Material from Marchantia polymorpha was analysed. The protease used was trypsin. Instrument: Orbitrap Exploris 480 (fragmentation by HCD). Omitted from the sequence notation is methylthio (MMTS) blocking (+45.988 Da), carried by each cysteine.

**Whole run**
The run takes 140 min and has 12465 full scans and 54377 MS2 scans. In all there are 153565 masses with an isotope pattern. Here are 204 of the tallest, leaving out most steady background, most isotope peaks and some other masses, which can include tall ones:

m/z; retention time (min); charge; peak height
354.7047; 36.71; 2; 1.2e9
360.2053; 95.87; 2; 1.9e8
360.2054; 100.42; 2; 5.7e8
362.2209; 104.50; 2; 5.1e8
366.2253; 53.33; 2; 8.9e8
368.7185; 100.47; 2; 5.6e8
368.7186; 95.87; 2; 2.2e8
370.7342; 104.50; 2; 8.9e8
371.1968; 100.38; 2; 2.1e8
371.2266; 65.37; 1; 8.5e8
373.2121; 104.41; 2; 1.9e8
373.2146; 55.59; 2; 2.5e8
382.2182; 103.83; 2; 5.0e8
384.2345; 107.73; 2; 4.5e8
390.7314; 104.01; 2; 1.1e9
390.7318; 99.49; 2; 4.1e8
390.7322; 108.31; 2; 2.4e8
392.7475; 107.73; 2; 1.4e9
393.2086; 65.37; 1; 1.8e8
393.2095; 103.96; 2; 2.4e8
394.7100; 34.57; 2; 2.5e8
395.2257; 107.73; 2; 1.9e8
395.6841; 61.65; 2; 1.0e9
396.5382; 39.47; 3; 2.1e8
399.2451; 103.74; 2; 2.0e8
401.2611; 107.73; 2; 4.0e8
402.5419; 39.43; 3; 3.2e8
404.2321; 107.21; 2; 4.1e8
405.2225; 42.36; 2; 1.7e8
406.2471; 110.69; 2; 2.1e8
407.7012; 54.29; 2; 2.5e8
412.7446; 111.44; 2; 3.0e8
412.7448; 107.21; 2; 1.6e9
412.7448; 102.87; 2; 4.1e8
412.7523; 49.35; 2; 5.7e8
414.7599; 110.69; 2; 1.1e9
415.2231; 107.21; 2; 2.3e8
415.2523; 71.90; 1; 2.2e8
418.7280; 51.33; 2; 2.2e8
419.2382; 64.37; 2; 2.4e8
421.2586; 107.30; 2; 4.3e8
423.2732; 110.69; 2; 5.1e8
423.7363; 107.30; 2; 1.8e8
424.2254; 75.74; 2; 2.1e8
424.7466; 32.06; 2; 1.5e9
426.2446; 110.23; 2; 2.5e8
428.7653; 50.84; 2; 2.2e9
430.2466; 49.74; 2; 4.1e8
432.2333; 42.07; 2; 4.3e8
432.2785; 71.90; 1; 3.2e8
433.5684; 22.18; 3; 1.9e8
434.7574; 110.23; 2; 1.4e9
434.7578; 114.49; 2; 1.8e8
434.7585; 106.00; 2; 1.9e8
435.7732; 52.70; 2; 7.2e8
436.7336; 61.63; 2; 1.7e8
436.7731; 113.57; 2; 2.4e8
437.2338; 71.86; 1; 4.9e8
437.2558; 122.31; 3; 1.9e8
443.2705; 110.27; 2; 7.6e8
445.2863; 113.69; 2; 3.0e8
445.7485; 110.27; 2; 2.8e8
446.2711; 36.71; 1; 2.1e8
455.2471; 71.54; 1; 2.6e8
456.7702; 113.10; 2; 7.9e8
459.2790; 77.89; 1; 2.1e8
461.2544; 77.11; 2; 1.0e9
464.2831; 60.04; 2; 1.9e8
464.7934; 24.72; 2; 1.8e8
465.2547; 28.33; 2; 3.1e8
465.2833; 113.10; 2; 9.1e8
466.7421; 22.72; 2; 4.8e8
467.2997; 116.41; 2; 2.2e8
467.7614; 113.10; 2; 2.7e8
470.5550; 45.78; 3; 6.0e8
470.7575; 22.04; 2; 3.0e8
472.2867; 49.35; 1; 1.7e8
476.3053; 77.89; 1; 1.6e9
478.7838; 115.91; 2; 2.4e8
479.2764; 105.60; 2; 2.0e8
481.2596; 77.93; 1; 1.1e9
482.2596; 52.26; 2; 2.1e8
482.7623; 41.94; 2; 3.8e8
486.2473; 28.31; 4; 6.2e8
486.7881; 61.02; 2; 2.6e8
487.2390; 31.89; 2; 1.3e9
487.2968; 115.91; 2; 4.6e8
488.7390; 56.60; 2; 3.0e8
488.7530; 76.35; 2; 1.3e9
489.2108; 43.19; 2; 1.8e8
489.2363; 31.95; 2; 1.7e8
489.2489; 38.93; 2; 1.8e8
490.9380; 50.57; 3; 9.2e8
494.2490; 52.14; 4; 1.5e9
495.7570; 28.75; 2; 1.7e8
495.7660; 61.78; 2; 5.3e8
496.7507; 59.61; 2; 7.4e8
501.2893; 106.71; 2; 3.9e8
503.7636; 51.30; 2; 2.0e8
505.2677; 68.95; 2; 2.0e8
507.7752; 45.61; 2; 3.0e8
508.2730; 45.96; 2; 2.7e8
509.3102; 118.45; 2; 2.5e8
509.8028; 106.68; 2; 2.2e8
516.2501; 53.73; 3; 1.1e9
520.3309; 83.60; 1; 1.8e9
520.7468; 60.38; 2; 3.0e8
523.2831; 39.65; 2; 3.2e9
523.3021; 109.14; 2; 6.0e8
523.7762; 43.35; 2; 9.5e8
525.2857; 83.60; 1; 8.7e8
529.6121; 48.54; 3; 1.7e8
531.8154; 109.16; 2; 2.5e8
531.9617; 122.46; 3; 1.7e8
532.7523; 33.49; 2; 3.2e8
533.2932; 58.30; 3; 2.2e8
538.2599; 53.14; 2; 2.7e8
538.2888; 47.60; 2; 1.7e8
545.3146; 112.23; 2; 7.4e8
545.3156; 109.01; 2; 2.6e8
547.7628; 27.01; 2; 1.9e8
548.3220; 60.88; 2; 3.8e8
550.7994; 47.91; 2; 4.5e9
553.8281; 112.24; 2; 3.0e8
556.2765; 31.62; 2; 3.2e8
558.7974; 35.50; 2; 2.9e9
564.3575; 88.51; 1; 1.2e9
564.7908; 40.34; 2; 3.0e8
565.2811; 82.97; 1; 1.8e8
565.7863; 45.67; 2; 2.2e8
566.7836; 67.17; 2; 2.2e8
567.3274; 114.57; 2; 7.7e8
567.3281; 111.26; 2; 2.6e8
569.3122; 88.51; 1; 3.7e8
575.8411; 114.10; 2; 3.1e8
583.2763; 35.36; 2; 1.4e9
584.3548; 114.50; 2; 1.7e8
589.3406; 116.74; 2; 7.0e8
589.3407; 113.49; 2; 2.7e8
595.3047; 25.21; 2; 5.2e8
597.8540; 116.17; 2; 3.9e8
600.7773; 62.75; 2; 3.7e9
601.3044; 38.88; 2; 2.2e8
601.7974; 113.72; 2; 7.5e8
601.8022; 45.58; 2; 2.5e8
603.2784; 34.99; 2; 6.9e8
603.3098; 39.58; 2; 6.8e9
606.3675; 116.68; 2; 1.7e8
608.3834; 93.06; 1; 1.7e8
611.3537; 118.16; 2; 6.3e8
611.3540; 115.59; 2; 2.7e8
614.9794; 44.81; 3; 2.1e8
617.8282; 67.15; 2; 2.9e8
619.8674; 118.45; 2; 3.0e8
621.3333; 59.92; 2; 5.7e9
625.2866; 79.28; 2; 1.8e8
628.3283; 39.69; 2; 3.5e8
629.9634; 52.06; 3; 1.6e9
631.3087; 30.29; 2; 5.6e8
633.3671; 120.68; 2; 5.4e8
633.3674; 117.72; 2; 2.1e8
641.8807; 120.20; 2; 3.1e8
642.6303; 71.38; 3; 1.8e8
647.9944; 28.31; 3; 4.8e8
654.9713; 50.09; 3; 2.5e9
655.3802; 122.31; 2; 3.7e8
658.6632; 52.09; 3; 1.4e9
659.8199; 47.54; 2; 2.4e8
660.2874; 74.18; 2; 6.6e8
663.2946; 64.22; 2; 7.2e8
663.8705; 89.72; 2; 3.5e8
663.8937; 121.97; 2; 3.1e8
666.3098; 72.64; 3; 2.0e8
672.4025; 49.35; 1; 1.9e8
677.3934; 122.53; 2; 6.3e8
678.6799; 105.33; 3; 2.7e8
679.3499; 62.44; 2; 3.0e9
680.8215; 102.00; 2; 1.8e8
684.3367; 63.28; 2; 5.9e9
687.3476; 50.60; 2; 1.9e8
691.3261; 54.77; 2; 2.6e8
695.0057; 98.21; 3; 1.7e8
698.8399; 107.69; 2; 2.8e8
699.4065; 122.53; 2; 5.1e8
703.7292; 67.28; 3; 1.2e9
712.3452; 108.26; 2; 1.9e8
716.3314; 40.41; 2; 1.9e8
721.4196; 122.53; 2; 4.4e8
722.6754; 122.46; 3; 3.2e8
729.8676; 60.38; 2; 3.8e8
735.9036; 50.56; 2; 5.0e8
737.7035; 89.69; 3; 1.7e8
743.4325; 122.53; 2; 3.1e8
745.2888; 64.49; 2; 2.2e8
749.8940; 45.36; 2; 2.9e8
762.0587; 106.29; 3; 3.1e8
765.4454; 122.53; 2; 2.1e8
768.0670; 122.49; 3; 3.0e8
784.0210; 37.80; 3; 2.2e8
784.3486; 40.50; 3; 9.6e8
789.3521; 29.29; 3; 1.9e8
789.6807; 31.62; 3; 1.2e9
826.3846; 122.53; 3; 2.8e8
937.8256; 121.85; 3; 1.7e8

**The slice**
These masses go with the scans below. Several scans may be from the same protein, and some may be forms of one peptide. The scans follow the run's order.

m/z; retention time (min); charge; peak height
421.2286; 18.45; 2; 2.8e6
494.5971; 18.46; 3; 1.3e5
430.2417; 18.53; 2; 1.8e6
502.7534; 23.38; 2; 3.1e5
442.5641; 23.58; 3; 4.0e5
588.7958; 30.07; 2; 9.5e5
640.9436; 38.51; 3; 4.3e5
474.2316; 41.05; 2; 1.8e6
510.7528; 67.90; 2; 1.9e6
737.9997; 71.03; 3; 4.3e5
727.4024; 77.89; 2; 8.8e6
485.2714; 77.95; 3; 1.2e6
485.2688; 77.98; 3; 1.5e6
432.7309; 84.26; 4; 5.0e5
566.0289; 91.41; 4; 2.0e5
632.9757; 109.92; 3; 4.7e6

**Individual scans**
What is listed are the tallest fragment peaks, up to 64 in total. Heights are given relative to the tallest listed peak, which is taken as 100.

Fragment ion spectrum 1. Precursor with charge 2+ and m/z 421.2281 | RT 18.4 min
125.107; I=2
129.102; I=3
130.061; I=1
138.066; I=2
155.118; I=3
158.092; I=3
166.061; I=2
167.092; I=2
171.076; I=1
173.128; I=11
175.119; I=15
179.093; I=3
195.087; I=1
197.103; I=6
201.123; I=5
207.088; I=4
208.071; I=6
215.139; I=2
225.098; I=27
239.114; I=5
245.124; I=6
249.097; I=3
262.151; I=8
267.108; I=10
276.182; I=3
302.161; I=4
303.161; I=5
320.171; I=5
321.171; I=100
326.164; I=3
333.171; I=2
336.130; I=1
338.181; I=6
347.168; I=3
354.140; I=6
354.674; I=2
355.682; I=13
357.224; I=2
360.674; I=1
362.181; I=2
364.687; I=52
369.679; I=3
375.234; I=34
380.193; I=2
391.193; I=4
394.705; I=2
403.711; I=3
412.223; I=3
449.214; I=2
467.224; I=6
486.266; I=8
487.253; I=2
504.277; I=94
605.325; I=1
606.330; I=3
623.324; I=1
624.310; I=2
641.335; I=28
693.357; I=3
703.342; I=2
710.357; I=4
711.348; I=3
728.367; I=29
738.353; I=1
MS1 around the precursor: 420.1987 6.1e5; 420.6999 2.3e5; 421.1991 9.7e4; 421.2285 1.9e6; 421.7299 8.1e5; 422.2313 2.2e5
Peaks accounted for:
* 175.119 = y1
* 262.151 = y2
* 375.234 = y3
* 504.277 = y4
* 641.335 = y5
* 321.171 = y5^2+
* 728.367 = y6
* 364.687 = y6^2+
* 201.123 = b2
* 338.181 = b3
* 467.224 = b4
* 158.092 = y1-17
* 245.124 = y2-17
* 357.224 = y3-18
* 486.266 = y4-18
* 487.253 = y4-17
* 623.324 = y5-18
* 624.310 = y5-17
* 710.357 = y6-18
* 355.682 = y6-18^2+
* 320.171 = b3-18
* 449.214 = b4-18
* 173.128 = a2
* 412.223 = precursor-18^2+
* 197.103 = internal SH-28
* 207.088 = internal SH-18
* 225.098 = internal SH
* 239.114 = internal HE-28
* 249.097 = internal HE-18
* 267.108 = internal HE
* 336.130 = internal SHE-18
* 354.140 = internal SHE
* 362.181 = internal HEL-18
* 380.193 = internal HEL
Possible sequences:
  LSHELSR | very strong
Source protein: Uncharacterized protein (AXG93_1054s1230, A0A176WMH4)

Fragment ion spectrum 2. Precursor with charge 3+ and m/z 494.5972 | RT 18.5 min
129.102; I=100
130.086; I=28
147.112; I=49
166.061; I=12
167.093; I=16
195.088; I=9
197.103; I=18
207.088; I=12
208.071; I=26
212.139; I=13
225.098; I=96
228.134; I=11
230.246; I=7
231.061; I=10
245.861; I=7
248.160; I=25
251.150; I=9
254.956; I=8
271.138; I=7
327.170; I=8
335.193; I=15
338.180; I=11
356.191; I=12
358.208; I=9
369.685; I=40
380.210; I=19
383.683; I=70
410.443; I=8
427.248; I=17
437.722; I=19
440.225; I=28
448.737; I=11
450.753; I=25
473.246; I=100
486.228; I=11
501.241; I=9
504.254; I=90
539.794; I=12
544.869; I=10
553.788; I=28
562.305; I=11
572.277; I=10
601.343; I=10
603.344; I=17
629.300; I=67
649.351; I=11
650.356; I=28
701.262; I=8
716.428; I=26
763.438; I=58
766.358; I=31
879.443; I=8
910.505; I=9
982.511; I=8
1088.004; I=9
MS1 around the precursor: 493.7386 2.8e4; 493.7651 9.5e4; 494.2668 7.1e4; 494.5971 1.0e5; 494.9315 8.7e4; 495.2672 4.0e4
Peaks accounted for:
* 147.112 = y1
* 248.160 = y2
* 603.344 = y5
* 716.428 = y6
* 427.248 = y7^2+
* 910.505 = y8
* 501.241 = b4
* 572.277 = b5
* 629.300 = b6
* 766.358 = b7
* 383.683 = b7^2+
* 879.443 = b8
* 440.225 = b8^2+
* 504.254 = b9^2+
* 553.788 = b10^2+
* 129.102 = y1-18
* 130.086 = y1-17
* 358.208 = y3-18
* 473.246 = a4
* 356.191 = internal QVQ
Possible sequences:
  RSEQAGHLQVQTK | very strong
Source protein: Uncharacterized protein (AXG93_815s1620, A0A176W0C1)

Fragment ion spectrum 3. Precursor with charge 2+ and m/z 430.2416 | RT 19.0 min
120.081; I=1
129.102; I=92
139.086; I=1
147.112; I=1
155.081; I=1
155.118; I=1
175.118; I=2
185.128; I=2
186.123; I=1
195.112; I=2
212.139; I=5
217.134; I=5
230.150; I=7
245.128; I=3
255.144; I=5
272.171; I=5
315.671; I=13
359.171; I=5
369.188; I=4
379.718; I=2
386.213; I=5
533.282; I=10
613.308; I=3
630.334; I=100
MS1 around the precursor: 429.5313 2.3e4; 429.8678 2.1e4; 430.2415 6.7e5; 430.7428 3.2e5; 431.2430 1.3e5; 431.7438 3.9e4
Peaks accounted for:
* 175.118 = y1
* 272.171 = y2
* 386.213 = y3
* 533.282 = y4
* 630.334 = y5
* 315.671 = y5^2+
* 379.718 = y6^2+
* 230.150 = b2
* 255.144 = y2-17
* 369.188 = y3-17
* 613.308 = y5-17
* 212.139 = b2-18
* 217.134 = internal PF-28
* 245.128 = internal PF
* 359.171 = internal PFN
* 120.081 = F immonium
Possible sequences:
  TKPFNPR | very strong
Source protein: Uncharacterized protein (AXG93_1054s1230, A0A176WMH4)

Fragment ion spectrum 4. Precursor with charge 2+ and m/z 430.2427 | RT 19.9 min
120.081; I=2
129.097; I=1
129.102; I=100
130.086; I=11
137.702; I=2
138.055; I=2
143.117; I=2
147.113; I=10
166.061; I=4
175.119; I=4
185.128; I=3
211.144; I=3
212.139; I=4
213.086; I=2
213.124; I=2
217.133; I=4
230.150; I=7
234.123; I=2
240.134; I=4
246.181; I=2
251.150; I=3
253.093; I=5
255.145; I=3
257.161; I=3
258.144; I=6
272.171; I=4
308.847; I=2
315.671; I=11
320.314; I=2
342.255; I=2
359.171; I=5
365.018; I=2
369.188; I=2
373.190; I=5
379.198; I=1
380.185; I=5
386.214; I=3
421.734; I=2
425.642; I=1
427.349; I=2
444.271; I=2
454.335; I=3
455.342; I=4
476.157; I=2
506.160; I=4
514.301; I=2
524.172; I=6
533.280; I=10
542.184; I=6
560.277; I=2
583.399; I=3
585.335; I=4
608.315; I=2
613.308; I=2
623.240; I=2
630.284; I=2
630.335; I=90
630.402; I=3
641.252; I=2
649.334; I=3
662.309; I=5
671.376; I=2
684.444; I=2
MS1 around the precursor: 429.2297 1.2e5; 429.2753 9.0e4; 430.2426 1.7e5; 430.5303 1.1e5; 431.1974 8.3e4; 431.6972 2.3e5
Same precursor as scan 3. Shared peaks include that scan's b2, y1, y2, y3, y4, y5 and y5^2+.
Peaks accounted for:
* 175.119 = y1
* 272.171 = y2
* 386.214 = y3
* 533.280 = y4
* 630.335 = y5
* 315.671 = y5^2+
* 230.150 = b2
* 255.145 = y2-17
* 369.188 = y3-17
* 613.308 = y5-17
* 212.139 = b2-18
* 213.124 = b2-17
* 421.734 = precursor-17^2+
* 359.171 = internal PFN
* 120.081 = F immonium
Possible sequences:
  TKPFNPR | very strong
Source protein: Uncharacterized protein (AXG93_1054s1230, A0A176WMH4)

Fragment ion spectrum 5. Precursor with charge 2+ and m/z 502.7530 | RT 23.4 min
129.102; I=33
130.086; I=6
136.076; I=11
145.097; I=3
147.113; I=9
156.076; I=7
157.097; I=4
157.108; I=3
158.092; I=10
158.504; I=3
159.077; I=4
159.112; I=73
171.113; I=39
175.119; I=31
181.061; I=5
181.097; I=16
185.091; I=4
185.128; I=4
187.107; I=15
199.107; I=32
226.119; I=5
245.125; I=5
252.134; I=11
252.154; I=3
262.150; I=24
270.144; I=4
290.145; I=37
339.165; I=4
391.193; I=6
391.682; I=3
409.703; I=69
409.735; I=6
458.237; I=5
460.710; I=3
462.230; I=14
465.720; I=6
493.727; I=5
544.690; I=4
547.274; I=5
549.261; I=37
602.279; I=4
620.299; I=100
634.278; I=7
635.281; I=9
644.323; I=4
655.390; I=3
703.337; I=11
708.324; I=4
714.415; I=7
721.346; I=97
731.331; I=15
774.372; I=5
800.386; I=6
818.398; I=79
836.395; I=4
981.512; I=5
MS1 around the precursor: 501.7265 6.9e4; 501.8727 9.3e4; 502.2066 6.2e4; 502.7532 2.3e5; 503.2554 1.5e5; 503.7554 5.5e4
Peaks accounted for:
* 175.119 = y1
* 262.150 = y2
* 391.193 = y3
* 462.230 = y4
* 549.261 = y5
* 620.299 = y6
* 721.346 = y7
* 818.398 = y8
* 409.703 = y8^2+
* 187.107 = b2
* 157.108 = y1-18
* 158.092 = y1-17
* 245.125 = y2-17
* 703.337 = y7-18
* 800.386 = y8-18
* 159.112 = a2
* 159.077 = internal AS
* 171.113 = internal PT-28
* 181.097 = internal PT-18
* 199.107 = internal PT
* 252.134 = internal PTA-18
* 270.144 = internal PTA
Possible sequences:
  SVPTASAESR | very strong
Source protein: Uncharacterized protein (AXG93_815s1620, A0A176W0C1)

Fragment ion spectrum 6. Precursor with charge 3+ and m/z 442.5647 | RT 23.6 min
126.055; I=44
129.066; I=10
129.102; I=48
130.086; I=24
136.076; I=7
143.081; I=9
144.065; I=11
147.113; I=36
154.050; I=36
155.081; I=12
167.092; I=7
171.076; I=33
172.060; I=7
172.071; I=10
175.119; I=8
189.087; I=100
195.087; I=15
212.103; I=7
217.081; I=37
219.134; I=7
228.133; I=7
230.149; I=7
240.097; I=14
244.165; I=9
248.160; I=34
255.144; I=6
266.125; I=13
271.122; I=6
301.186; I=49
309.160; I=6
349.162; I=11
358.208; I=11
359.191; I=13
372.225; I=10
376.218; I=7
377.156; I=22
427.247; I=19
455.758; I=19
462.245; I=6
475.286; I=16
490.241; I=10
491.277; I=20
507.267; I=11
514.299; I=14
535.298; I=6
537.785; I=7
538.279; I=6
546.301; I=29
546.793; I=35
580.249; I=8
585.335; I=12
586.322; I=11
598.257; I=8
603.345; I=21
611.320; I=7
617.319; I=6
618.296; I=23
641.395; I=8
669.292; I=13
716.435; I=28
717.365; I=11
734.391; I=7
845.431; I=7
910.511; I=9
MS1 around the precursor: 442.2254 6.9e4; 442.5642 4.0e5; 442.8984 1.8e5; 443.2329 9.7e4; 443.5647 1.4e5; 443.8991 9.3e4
Against scan 2, this peptide measures about 156.10 Da lighter. The peaks in common include scan 2's y1, y2, y5, y6, y7^2+ and y8.
Peaks accounted for:
* 147.113 = y1
* 248.160 = y2
* 376.218 = y3
* 475.286 = y4
* 603.345 = y5
* 716.435 = y6
* 427.247 = y7^2+
* 910.511 = y8
* 455.758 = y8^2+
* 491.277 = y9^2+
* 217.081 = b2
* 129.102 = y1-18
* 130.086 = y1-17
* 230.149 = y2-18
* 358.208 = y3-18
* 359.191 = y3-17
* 585.335 = y5-18
* 586.322 = y5-17
* 546.301 = y10-18^2+
* 546.793 = y10-17^2+
* 189.087 = a2
* 129.066 = internal AG
* 167.092 = internal GH-28
* 195.087 = internal GH
* 228.133 = internal QV
* 266.125 = internal AGH
Possible sequences:
  SEQAGHLQVQTK | very strong
Source protein: Uncharacterized protein (AXG93_815s1620, A0A176W0C1)

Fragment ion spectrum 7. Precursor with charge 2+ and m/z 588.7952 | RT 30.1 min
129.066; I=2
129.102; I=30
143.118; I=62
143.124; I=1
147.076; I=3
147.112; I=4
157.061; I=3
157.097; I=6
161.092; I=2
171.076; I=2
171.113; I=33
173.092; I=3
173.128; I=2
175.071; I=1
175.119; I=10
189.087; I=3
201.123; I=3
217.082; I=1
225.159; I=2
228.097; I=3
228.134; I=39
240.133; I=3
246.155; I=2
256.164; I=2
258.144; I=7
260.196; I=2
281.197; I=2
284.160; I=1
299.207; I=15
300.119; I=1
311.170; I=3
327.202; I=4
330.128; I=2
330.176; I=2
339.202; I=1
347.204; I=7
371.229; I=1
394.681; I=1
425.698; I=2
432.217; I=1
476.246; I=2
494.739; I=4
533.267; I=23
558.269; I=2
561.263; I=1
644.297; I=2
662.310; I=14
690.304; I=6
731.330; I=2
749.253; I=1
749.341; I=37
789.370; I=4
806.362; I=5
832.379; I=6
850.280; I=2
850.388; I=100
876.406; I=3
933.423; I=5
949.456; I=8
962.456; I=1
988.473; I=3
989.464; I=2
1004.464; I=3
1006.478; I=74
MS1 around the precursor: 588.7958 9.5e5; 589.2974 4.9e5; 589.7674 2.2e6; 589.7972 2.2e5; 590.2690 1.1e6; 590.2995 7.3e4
Peaks accounted for:
* 175.119 = y1
* 246.155 = y2
* 347.204 = y3
* 476.246 = y4
* 533.267 = y5
* 662.310 = y6
* 749.341 = y7
* 850.388 = y8
* 425.698 = y8^2+
* 949.456 = y9
* 1006.478 = y10
* 171.113 = b2
* 228.134 = b3
* 327.202 = b4
* 330.176 = y3-17
* 644.297 = y6-18
* 731.330 = y7-18
* 832.379 = y8-18
* 988.473 = y10-18
* 494.739 = y10-18^2+
* 143.118 = a2
* 299.207 = a4
* 129.102 = internal VG-28
* 157.097 = internal VG
* 161.092 = internal TS-28
* 171.076 = internal TS-18
* 173.092 = internal TA
* 173.128 = internal VT-28
* 189.087 = internal TS
* 201.123 = internal VT
* 217.082 = internal SE
* 240.133 = internal GVT-18
* 256.164 = internal VGV
* 258.144 = internal GVT
Possible sequences:
  AVGVTSEGETAR | very strong
Source protein: Guanosine nucleotide diphosphate dissociation inhibitor (AXG93_4620s1770, A0A176VYM0)
Likely interfering peptide: SSAGSVEEAADR, charge 2, m/z 589.77; its peaks: b2 175.071, y4 432.217, y5 561.263, y6 690.304, y7 789.370, y8 876.406, y9 933.423, y10 1004.464

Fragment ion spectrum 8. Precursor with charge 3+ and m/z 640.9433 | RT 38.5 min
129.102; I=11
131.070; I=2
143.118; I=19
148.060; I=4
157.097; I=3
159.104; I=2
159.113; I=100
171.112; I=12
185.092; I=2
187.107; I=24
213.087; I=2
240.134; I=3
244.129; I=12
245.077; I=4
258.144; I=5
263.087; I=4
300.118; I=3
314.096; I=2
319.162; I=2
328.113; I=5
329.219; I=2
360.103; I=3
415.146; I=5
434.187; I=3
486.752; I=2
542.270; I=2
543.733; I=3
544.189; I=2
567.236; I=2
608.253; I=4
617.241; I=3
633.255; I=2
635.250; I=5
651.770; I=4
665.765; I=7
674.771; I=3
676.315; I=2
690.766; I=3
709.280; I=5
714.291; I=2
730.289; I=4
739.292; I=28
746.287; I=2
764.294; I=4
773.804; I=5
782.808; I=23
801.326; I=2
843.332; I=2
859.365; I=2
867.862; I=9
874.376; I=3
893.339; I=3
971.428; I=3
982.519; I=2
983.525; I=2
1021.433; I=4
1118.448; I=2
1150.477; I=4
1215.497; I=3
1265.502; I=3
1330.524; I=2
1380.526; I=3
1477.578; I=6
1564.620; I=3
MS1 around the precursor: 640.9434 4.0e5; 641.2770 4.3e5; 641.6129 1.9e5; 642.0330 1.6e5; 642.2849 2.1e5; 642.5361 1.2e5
Peaks accounted for:
* 148.060 = y1
* 263.087 = y2
* 635.250 = y5
* 764.294 = y6
* 893.339 = y7
* 1021.433 = y8
* 1150.477 = y9
* 1265.502 = y10
* 633.255 = y10^2+
* 1380.526 = y11
* 690.766 = y11^2+
* 1477.578 = y12
* 739.292 = y12^2+
* 1564.620 = y13
* 782.808 = y13^2+
* 867.862 = y15^2+
* 187.107 = b2
* 244.129 = b3
* 245.077 = y2-18
* 617.241 = y5-18
* 746.287 = y6-18
* 730.289 = y12-18^2+
* 773.804 = y13-18^2+
* 159.113 = a2
* 129.102 = internal VG-28
* 143.118 = internal GI-28
* 157.097 = internal VG
* 171.112 = internal GI
* 185.092 = internal SP
* 213.087 = internal PD
* 240.134 = internal EK-18
* 258.144 = internal EK
* 300.118 = internal SPD
* 328.113 = internal PDD
* 360.103 = internal DDE
* 415.146 = internal SPDD
* 714.291 = internal PDDEKE
Possible sequences:
  SVGISPDDEKEEKDEDE | very strong
Source protein: Armadillo-like repeats domain-containing protein (AXG93_2090s1120, A0A176WBC9)

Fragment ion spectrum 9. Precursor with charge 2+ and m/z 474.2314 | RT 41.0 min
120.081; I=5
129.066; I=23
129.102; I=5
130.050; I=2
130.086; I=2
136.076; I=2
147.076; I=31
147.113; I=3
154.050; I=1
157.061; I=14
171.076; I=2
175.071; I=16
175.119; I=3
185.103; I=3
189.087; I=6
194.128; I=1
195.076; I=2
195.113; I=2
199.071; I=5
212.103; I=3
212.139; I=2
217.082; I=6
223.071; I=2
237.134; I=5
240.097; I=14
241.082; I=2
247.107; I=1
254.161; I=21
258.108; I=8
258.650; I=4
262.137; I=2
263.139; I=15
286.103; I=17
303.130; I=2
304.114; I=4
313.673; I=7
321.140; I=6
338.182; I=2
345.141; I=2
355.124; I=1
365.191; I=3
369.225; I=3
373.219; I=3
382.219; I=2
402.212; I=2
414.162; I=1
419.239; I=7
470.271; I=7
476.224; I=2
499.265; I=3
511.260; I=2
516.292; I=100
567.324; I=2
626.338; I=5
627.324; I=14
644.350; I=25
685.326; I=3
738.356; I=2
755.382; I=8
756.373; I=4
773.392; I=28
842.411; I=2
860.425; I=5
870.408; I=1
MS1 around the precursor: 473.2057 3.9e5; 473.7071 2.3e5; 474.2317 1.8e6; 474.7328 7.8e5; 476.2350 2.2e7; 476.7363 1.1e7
Peaks accounted for:
* 263.139 = y2
* 419.239 = y3
* 516.292 = y4
* 258.650 = y4^2+
* 644.350 = y5
* 773.392 = y6
* 860.425 = y7
* 175.071 = b2
* 304.114 = b3
* 685.326 = b6
* 402.212 = y3-17
* 499.265 = y4-17
* 627.324 = y5-17
* 755.382 = y6-18
* 756.373 = y6-17
* 842.411 = y7-18
* 157.061 = b2-18
* 286.103 = b3-18
* 414.162 = b4-18
* 147.076 = a2
* 189.087 = internal SE-28
* 199.071 = internal SE-18
* 217.082 = internal SE
* 240.097 = internal EQ-18
* 254.161 = internal PR
* 258.108 = internal EQ
* 345.141 = internal SEQ
* 382.219 = internal QPR
* 511.260 = internal EQPR
* 120.081 = F immonium
Possible sequences:
  SSEQPRPF | very strong
Source protein: Uncharacterized protein (AXG93_1054s1230, A0A176WMH4)

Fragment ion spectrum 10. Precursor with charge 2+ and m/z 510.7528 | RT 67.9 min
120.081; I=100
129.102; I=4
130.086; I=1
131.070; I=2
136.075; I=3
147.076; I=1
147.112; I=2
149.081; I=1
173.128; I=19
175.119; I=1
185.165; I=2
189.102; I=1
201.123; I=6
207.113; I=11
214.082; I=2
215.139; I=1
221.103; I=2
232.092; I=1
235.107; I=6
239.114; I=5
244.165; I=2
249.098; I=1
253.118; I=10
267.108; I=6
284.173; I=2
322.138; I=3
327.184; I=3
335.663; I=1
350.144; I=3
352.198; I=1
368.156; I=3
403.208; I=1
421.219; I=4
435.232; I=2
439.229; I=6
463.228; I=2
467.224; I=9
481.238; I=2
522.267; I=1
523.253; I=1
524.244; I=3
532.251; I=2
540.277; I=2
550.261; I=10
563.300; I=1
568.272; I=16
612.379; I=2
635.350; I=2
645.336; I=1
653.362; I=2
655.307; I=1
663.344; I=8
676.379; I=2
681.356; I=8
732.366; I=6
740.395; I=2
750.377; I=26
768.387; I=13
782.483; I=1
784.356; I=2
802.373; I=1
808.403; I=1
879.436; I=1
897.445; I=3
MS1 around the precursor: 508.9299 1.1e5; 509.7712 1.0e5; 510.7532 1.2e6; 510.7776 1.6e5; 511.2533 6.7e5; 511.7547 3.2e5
Peaks accounted for:
* 253.118 = y2
* 201.123 = b2
* 467.224 = b4
* 568.272 = b5
* 681.356 = b6
* 768.387 = b7
* 235.107 = y2-18
* 322.138 = y3-18
* 802.373 = y7-18
* 550.261 = b5-18
* 663.344 = b6-18
* 750.377 = b7-18
* 897.445 = b8-18
* 173.128 = a2
* 439.229 = a4
* 540.277 = a5
* 653.362 = a6
* 740.395 = a7
* 215.139 = internal TL
* 221.103 = internal HT-18
* 239.114 = internal HT
* 249.098 = internal EH-18
* 267.108 = internal EH
* 350.144 = internal EHT-18
* 352.198 = internal HTL
* 368.156 = internal EHT
* 481.238 = internal LEHT
* 120.081 = F immonium
Possible sequences:
  SLEHTLSFS | very strong
Source protein: Uncharacterized protein (AXG93_1054s1230, A0A176WMH4)

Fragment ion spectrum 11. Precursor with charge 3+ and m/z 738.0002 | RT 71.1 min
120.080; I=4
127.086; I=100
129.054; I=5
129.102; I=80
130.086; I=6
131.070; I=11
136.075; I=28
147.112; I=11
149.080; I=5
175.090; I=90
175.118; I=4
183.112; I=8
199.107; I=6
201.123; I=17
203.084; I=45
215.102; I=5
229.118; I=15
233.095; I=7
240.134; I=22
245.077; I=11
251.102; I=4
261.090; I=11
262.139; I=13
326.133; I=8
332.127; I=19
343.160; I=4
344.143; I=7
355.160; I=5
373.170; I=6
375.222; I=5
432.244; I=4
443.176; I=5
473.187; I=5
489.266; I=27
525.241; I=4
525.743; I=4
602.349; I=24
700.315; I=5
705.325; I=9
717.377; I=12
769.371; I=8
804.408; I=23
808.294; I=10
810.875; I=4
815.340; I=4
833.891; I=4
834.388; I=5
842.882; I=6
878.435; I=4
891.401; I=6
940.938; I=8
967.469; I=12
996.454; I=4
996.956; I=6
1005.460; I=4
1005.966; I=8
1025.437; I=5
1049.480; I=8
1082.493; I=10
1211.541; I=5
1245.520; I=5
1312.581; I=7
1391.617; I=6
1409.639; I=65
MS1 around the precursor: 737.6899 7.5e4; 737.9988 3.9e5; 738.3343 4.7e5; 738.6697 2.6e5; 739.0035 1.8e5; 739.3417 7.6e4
Peaks accounted for:
* 147.112 = y1
* 262.139 = y2
* 375.222 = y3
* 432.244 = y4
* 489.266 = y5
* 602.349 = y6
* 717.377 = y7
* 804.408 = y8
* 967.469 = y9
* 1082.493 = y10
* 1211.541 = y11
* 1312.581 = y12
* 1409.639 = y13
* 705.325 = y13^2+
* 769.371 = y14^2+
* 833.891 = y15^2+
* 891.401 = y16^2+
* 940.938 = y17^2+
* 1005.460 = y18^2+
* 203.084 = b2
* 332.127 = b3
* 1245.520 = b11
* 129.102 = y1-18
* 130.086 = y1-17
* 1391.617 = y13-18
* 996.454 = y18-18^2+
* 996.956 = y18-17^2+
* 175.090 = a2
* 199.107 = internal PT
* 201.123 = internal EV-28
* 215.102 = internal VD
* 229.118 = internal EV
* 233.095 = internal ME-28
* 245.077 = internal DE
* 251.102 = internal YS
* 261.090 = internal ME
* 326.133 = internal EVD-18
* 343.160 = internal DIGG
* 344.143 = internal EVD
* 355.160 = internal DEK-18
* 373.170 = internal DEK
* 443.176 = internal PTED
* 473.187 = internal EVDE
* 136.075 = Y immonium
* 834.388 = y15^2+ isotope
* 1005.966 = y18^2+ isotope
Possible sequences:
  AMEVDEKPTEDYSDIGGLDK | very strong
Source protein: AAA+ ATPase domain-containing protein (AXG93_862s1010, A0A176WJA4)

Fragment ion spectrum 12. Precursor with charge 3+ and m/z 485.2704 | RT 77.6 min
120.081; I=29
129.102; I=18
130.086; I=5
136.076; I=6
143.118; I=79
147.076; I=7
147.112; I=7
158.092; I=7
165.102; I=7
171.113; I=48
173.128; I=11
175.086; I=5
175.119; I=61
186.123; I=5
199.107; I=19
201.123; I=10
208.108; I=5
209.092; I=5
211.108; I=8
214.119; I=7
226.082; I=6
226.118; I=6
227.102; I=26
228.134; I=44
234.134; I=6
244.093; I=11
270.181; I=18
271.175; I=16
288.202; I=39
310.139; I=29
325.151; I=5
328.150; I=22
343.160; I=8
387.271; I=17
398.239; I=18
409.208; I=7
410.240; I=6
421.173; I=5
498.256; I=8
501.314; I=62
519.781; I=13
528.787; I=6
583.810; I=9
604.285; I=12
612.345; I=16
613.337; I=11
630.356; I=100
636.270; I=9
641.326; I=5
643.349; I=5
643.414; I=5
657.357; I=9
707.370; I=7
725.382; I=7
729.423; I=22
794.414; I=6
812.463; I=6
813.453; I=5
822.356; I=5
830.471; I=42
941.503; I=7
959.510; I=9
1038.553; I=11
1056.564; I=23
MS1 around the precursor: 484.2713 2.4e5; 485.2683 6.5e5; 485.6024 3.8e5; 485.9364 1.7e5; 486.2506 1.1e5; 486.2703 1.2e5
Peaks accounted for:
* 175.119 = y1
* 288.202 = y2
* 387.271 = y3
* 501.314 = y4
* 630.356 = y5
* 729.423 = y6
* 830.471 = y7
* 959.510 = y8
* 1056.564 = y9
* 528.787 = y9^2+
* 171.113 = b2
* 270.181 = b3
* 398.239 = b4
* 725.382 = b7
* 158.092 = y1-17
* 271.175 = y2-17
* 612.345 = y5-18
* 812.463 = y7-18
* 941.503 = y8-18
* 1038.553 = y9-18
* 519.781 = y9-18^2+
* 583.810 = y10-18^2+
* 707.370 = b7-18
* 143.118 = a2
* 173.128 = internal TV-28
* 186.123 = internal NV-28
* 199.107 = internal PE-28
* 201.123 = internal TV
* 209.092 = internal PE-18
* 214.119 = internal NV
* 226.082 = internal EN-18
* 226.118 = internal QP
* 227.102 = internal PE
* 228.134 = internal VQ
* 244.093 = internal EN
* 310.139 = internal PET-18
* 325.151 = internal VEN-18
* 328.150 = internal PET
* 343.160 = internal VEN
Possible sequences:
  AVVQPETVENVLR | very strong
Source protein: Uncharacterized protein (AXG93_1054s1230, A0A176WMH4)

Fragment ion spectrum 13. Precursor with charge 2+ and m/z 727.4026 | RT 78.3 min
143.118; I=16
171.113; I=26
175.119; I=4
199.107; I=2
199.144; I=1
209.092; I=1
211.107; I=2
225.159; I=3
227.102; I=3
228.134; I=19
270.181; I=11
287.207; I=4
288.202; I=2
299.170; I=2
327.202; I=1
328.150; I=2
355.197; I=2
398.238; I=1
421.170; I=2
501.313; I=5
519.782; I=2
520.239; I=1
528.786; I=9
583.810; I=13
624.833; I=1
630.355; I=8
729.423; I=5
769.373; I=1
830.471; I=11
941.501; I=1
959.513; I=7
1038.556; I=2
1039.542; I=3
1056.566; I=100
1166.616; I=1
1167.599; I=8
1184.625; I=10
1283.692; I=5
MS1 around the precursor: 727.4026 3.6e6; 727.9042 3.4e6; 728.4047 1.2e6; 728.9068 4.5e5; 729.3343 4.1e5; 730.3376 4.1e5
Same neutral mass as scan 12, in a different charge state. Shared peaks include scan 12's y2, y4, y5, y6, y7, y8, y9 and y9^2+.
Peaks accounted for:
* 175.119 = y1
* 288.202 = y2
* 501.313 = y4
* 630.355 = y5
* 729.423 = y6
* 830.471 = y7
* 959.513 = y8
* 1056.566 = y9
* 528.786 = y9^2+
* 1184.625 = y10
* 1283.692 = y11
* 171.113 = b2
* 270.181 = b3
* 398.238 = b4
* 941.501 = y8-18
* 1038.556 = y9-18
* 1039.542 = y9-17
* 519.782 = y9-18^2+
* 1167.599 = y10-17
* 583.810 = y10-18^2+
* 143.118 = a2
* 199.107 = internal PE-28
* 199.144 = internal VV
* 209.092 = internal PE-18
* 227.102 = internal PE
* 228.134 = internal VQ
* 327.202 = internal VVQ
* 328.150 = internal PET
Possible sequences:
  AVVQPETVENVLR | very strong
Source protein: Uncharacterized protein (AXG93_1054s1230, A0A176WMH4)

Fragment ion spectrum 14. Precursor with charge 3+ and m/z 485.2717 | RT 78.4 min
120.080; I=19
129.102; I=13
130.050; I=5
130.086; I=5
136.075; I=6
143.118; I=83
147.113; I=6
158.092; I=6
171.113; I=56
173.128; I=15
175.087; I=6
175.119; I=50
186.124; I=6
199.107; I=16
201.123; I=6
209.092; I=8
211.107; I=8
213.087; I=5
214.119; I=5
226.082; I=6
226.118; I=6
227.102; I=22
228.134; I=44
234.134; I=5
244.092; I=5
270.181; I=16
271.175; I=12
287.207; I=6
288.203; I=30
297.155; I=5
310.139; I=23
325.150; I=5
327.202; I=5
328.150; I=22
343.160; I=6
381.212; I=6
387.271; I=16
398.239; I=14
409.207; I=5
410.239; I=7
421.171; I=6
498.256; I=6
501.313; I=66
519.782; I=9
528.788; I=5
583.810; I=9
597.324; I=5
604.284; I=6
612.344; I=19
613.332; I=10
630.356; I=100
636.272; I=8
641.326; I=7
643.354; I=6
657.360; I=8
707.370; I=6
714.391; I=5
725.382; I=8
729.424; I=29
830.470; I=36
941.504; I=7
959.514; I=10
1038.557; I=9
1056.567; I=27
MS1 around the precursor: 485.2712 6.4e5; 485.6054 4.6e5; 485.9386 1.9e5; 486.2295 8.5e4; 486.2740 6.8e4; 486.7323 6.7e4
Same neutral mass as scan 13, at another charge and at about the same time. Shared peaks include that scan's y2, y4, y5, y6, y7, y8, y9 and y9^2+.
Peaks accounted for:
* 175.119 = y1
* 288.203 = y2
* 387.271 = y3
* 501.313 = y4
* 630.356 = y5
* 729.424 = y6
* 830.470 = y7
* 959.514 = y8
* 1056.567 = y9
* 528.788 = y9^2+
* 171.113 = b2
* 270.181 = b3
* 398.239 = b4
* 725.382 = b7
* 158.092 = y1-17
* 271.175 = y2-17
* 612.344 = y5-18
* 613.332 = y5-17
* 941.504 = y8-18
* 1038.557 = y9-18
* 519.782 = y9-18^2+
* 583.810 = y10-18^2+
* 381.212 = b4-17
* 707.370 = b7-18
* 143.118 = a2
* 173.128 = internal TV-28
* 186.124 = internal NV-28
* 199.107 = internal PE-28
* 201.123 = internal TV
* 209.092 = internal PE-18
* 214.119 = internal NV
* 226.082 = internal EN-18
* 226.118 = internal QP
* 227.102 = internal PE
* 228.134 = internal VQ
* 244.092 = internal EN
* 310.139 = internal PET-18
* 325.150 = internal VEN-18
* 327.202 = internal VVQ
* 328.150 = internal PET
* 343.160 = internal VEN
Possible sequences:
  AVVQPETVENVLR | very strong
Source protein: Uncharacterized protein (AXG93_1054s1230, A0A176WMH4)

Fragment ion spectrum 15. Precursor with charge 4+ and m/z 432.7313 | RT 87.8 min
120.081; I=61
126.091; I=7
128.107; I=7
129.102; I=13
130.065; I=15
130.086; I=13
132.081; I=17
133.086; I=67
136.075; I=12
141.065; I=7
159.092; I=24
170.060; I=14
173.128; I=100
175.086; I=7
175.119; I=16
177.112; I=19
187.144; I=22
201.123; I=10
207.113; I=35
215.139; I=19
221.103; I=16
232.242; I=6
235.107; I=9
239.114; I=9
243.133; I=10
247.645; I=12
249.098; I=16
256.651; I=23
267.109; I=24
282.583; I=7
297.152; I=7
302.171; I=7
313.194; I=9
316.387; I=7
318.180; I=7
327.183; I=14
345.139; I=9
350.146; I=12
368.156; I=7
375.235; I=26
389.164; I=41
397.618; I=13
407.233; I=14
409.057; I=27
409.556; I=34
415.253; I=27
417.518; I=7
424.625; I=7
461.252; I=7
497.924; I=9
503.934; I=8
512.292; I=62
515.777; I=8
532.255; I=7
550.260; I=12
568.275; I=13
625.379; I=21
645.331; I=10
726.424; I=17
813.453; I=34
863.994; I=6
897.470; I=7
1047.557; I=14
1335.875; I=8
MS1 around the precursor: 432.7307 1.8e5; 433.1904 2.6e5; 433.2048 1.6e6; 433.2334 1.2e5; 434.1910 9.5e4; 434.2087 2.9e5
Peaks accounted for:
* 175.119 = y1
* 375.235 = y3
* 512.292 = y4
* 256.651 = y4^2+
* 625.379 = y5
* 313.194 = y5^2+
* 726.424 = y6
* 813.453 = y7
* 407.233 = y7^2+
* 1047.557 = y9
* 201.123 = b2
* 568.275 = b5
* 247.645 = y4-18^2+
* 515.777 = y9-17^2+
* 550.260 = b5-18
* 173.128 = a2
* 302.171 = a3
* 187.144 = internal TL-28
* 207.113 = internal SF-28
* 215.139 = internal TL
* 221.103 = internal HT-18
* 235.107 = internal SF
* 239.114 = internal HT
* 243.133 = internal LE
* 249.098 = internal EH-18
* 267.109 = internal EH
* 350.146 = internal EHT-18
* 368.156 = internal EHT
* 120.081 = F immonium
Possible sequences:
  SLEHTLSFSTIHTVR | very strong
Source protein: Uncharacterized protein (AXG93_1054s1230, A0A176WMH4)

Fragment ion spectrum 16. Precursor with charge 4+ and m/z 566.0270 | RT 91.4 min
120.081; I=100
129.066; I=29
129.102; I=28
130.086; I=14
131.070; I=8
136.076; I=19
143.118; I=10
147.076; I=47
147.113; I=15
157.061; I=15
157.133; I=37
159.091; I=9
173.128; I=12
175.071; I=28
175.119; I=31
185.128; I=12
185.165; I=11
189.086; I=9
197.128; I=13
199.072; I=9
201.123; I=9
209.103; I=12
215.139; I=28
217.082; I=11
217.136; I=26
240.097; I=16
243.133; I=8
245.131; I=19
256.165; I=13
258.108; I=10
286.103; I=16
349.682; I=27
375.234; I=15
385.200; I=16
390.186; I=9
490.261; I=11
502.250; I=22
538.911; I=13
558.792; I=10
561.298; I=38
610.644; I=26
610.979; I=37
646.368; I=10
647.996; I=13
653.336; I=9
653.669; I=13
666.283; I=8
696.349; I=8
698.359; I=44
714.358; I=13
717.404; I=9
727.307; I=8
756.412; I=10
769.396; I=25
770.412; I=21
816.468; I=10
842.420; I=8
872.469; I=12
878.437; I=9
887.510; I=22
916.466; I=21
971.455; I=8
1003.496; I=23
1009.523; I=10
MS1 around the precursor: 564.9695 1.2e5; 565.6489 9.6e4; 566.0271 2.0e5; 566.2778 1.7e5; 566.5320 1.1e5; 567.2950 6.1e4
Peaks accounted for:
* 175.119 = y1
* 375.234 = y3
* 490.261 = y4
* 561.298 = y5
* 698.359 = y6
* 349.682 = y6^2+
* 769.396 = y7
* 385.200 = y7^2+
* 916.466 = y8
* 1003.496 = y9
* 502.250 = y9^2+
* 558.792 = y10^2+
* 610.644 = y16^3+
* 653.336 = y17^3+
* 696.349 = y18^3+
* 175.071 = b2
* 157.061 = b2-18
* 286.103 = b3-18
* 147.076 = a2
* 173.128 = internal IS-28
* 189.086 = internal SE-28
* 199.072 = internal SE-18
* 201.123 = internal IS
* 209.103 = internal AH
* 215.139 = internal EI-28
* 217.082 = internal SE
* 240.097 = internal EQ-18
* 243.133 = internal EI
* 258.108 = internal EQ
* 714.358 = internal PRPFSE
* 120.081 = F immonium
* 610.979 = y16^3+ isotope
* 653.669 = y17^3+ isotope
Possible sequences:
  SSEQPRPFSEISFAHADSLR | very strong
Source protein: Uncharacterized protein (AXG93_1054s1230, A0A176WMH4)

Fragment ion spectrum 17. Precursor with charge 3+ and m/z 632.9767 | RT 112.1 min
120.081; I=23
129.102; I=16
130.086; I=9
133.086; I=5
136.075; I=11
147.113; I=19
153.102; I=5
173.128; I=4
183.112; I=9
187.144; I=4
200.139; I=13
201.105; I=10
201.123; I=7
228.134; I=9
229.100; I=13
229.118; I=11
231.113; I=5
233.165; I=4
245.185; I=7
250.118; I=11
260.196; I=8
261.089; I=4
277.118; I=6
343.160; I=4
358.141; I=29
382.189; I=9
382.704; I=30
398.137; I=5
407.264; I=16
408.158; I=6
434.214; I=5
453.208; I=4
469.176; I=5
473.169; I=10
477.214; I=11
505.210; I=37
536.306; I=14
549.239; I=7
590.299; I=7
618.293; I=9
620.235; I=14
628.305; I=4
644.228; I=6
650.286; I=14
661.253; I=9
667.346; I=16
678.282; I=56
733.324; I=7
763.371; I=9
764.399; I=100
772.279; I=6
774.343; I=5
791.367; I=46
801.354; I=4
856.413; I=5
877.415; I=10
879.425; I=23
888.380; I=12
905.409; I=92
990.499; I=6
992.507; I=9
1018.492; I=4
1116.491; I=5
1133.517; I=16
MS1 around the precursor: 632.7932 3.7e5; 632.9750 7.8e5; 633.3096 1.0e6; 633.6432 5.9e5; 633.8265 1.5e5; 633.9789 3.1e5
Peaks accounted for:
* 147.113 = y1
* 260.196 = y2
* 407.264 = y3
* 536.306 = y4
* 667.346 = y5
* 764.399 = y6
* 382.704 = y6^2+
* 879.425 = y7
* 992.507 = y8
* 434.214 = b3
* 549.239 = b4
* 678.282 = b5
* 791.367 = b6
* 905.409 = b7
* 453.208 = b7^2+
* 1018.492 = b8
* 1133.517 = b9
* 129.102 = y1-18
* 130.086 = y1-17
* 261.089 = b2-17
* 661.253 = b5-17
* 774.343 = b6-17
* 888.380 = b7-17
* 1116.491 = b9-17
* 250.118 = a2
* 650.286 = a5
* 763.371 = a6
* 877.415 = a7
* 990.499 = a8
* 200.139 = internal LN-28
* 201.105 = internal PM-28
* 201.123 = internal ID-28
* 228.134 = internal LN
* 229.100 = internal PM
* 229.118 = internal ID
* 277.118 = internal EF
* 343.160 = internal NID
* 358.141 = internal PME
* 408.158 = internal MEF
* 473.169 = internal DPME
* 505.210 = internal PMEF
* 618.293 = internal PMEFI
* 120.081 = F immonium
* 136.075 = Y immonium
Possible sequences:
  NYRDELNIDPMEFIK | very strong
Source protein: Uncharacterized protein (AXG93_1054s1230, A0A176WMH4)

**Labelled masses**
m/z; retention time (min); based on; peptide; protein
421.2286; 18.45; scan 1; LSHELSR; Uncharacterized protein (A0A176WMH4)
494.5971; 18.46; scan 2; RSEQAGHLQVQTK; Uncharacterized protein (A0A176W0C1)
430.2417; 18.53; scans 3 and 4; TKPFNPR; Uncharacterized protein (A0A176WMH4)
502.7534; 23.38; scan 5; SVPTASAESR; Uncharacterized protein (A0A176W0C1)
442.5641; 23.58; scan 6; SEQAGHLQVQTK; Uncharacterized protein (A0A176W0C1)
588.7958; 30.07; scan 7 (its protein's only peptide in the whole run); AVGVTSEGETAR; Guanosine nucleotide diphosphate dissociation inhibitor (A0A176VYM0) (rests on one peptide)
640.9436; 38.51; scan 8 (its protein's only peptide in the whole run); SVGISPDDEKEEKDEDE; Armadillo-like repeats domain-containing protein (A0A176WBC9) (rests on one peptide)
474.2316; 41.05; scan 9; SSEQPRPF; Uncharacterized protein (A0A176WMH4)
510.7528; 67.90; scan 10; SLEHTLSFS; Uncharacterized protein (A0A176WMH4)
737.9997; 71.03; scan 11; AMEVDEKPTEDYSDIGGLDK; AAA+ ATPase domain-containing protein (A0A176WJA4)
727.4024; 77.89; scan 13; AVVQPETVENVLR; Uncharacterized protein (A0A176WMH4)
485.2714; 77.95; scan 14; AVVQPETVENVLR; Uncharacterized protein (A0A176WMH4)
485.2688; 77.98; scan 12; AVVQPETVENVLR; Uncharacterized protein (A0A176WMH4)
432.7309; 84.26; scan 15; SLEHTLSFSTIHTVR; Uncharacterized protein (A0A176WMH4)
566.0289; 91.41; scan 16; SSEQPRPFSEISFAHADSLR; Uncharacterized protein (A0A176WMH4)
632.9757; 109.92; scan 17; NYRDELNIDPMEFIK; Uncharacterized protein (A0A176WMH4)

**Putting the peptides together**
- Scans 1, 3, 4, 9, 10, 12, 13, 14, 15, 16 and 17: 8 peptides of Uncharacterized protein (AXG93_1054s1230, A0A176WMH4). These scans cover residues 157-178, 182-196, 205-217, 236-242 and 272-291 of its 320 residues.
- Scans 2, 5 and 6: 3 peptides of Uncharacterized protein (AXG93_815s1620, A0A176W0C1). These scans cover residues 311-323 and 405-414 of its 973 residues.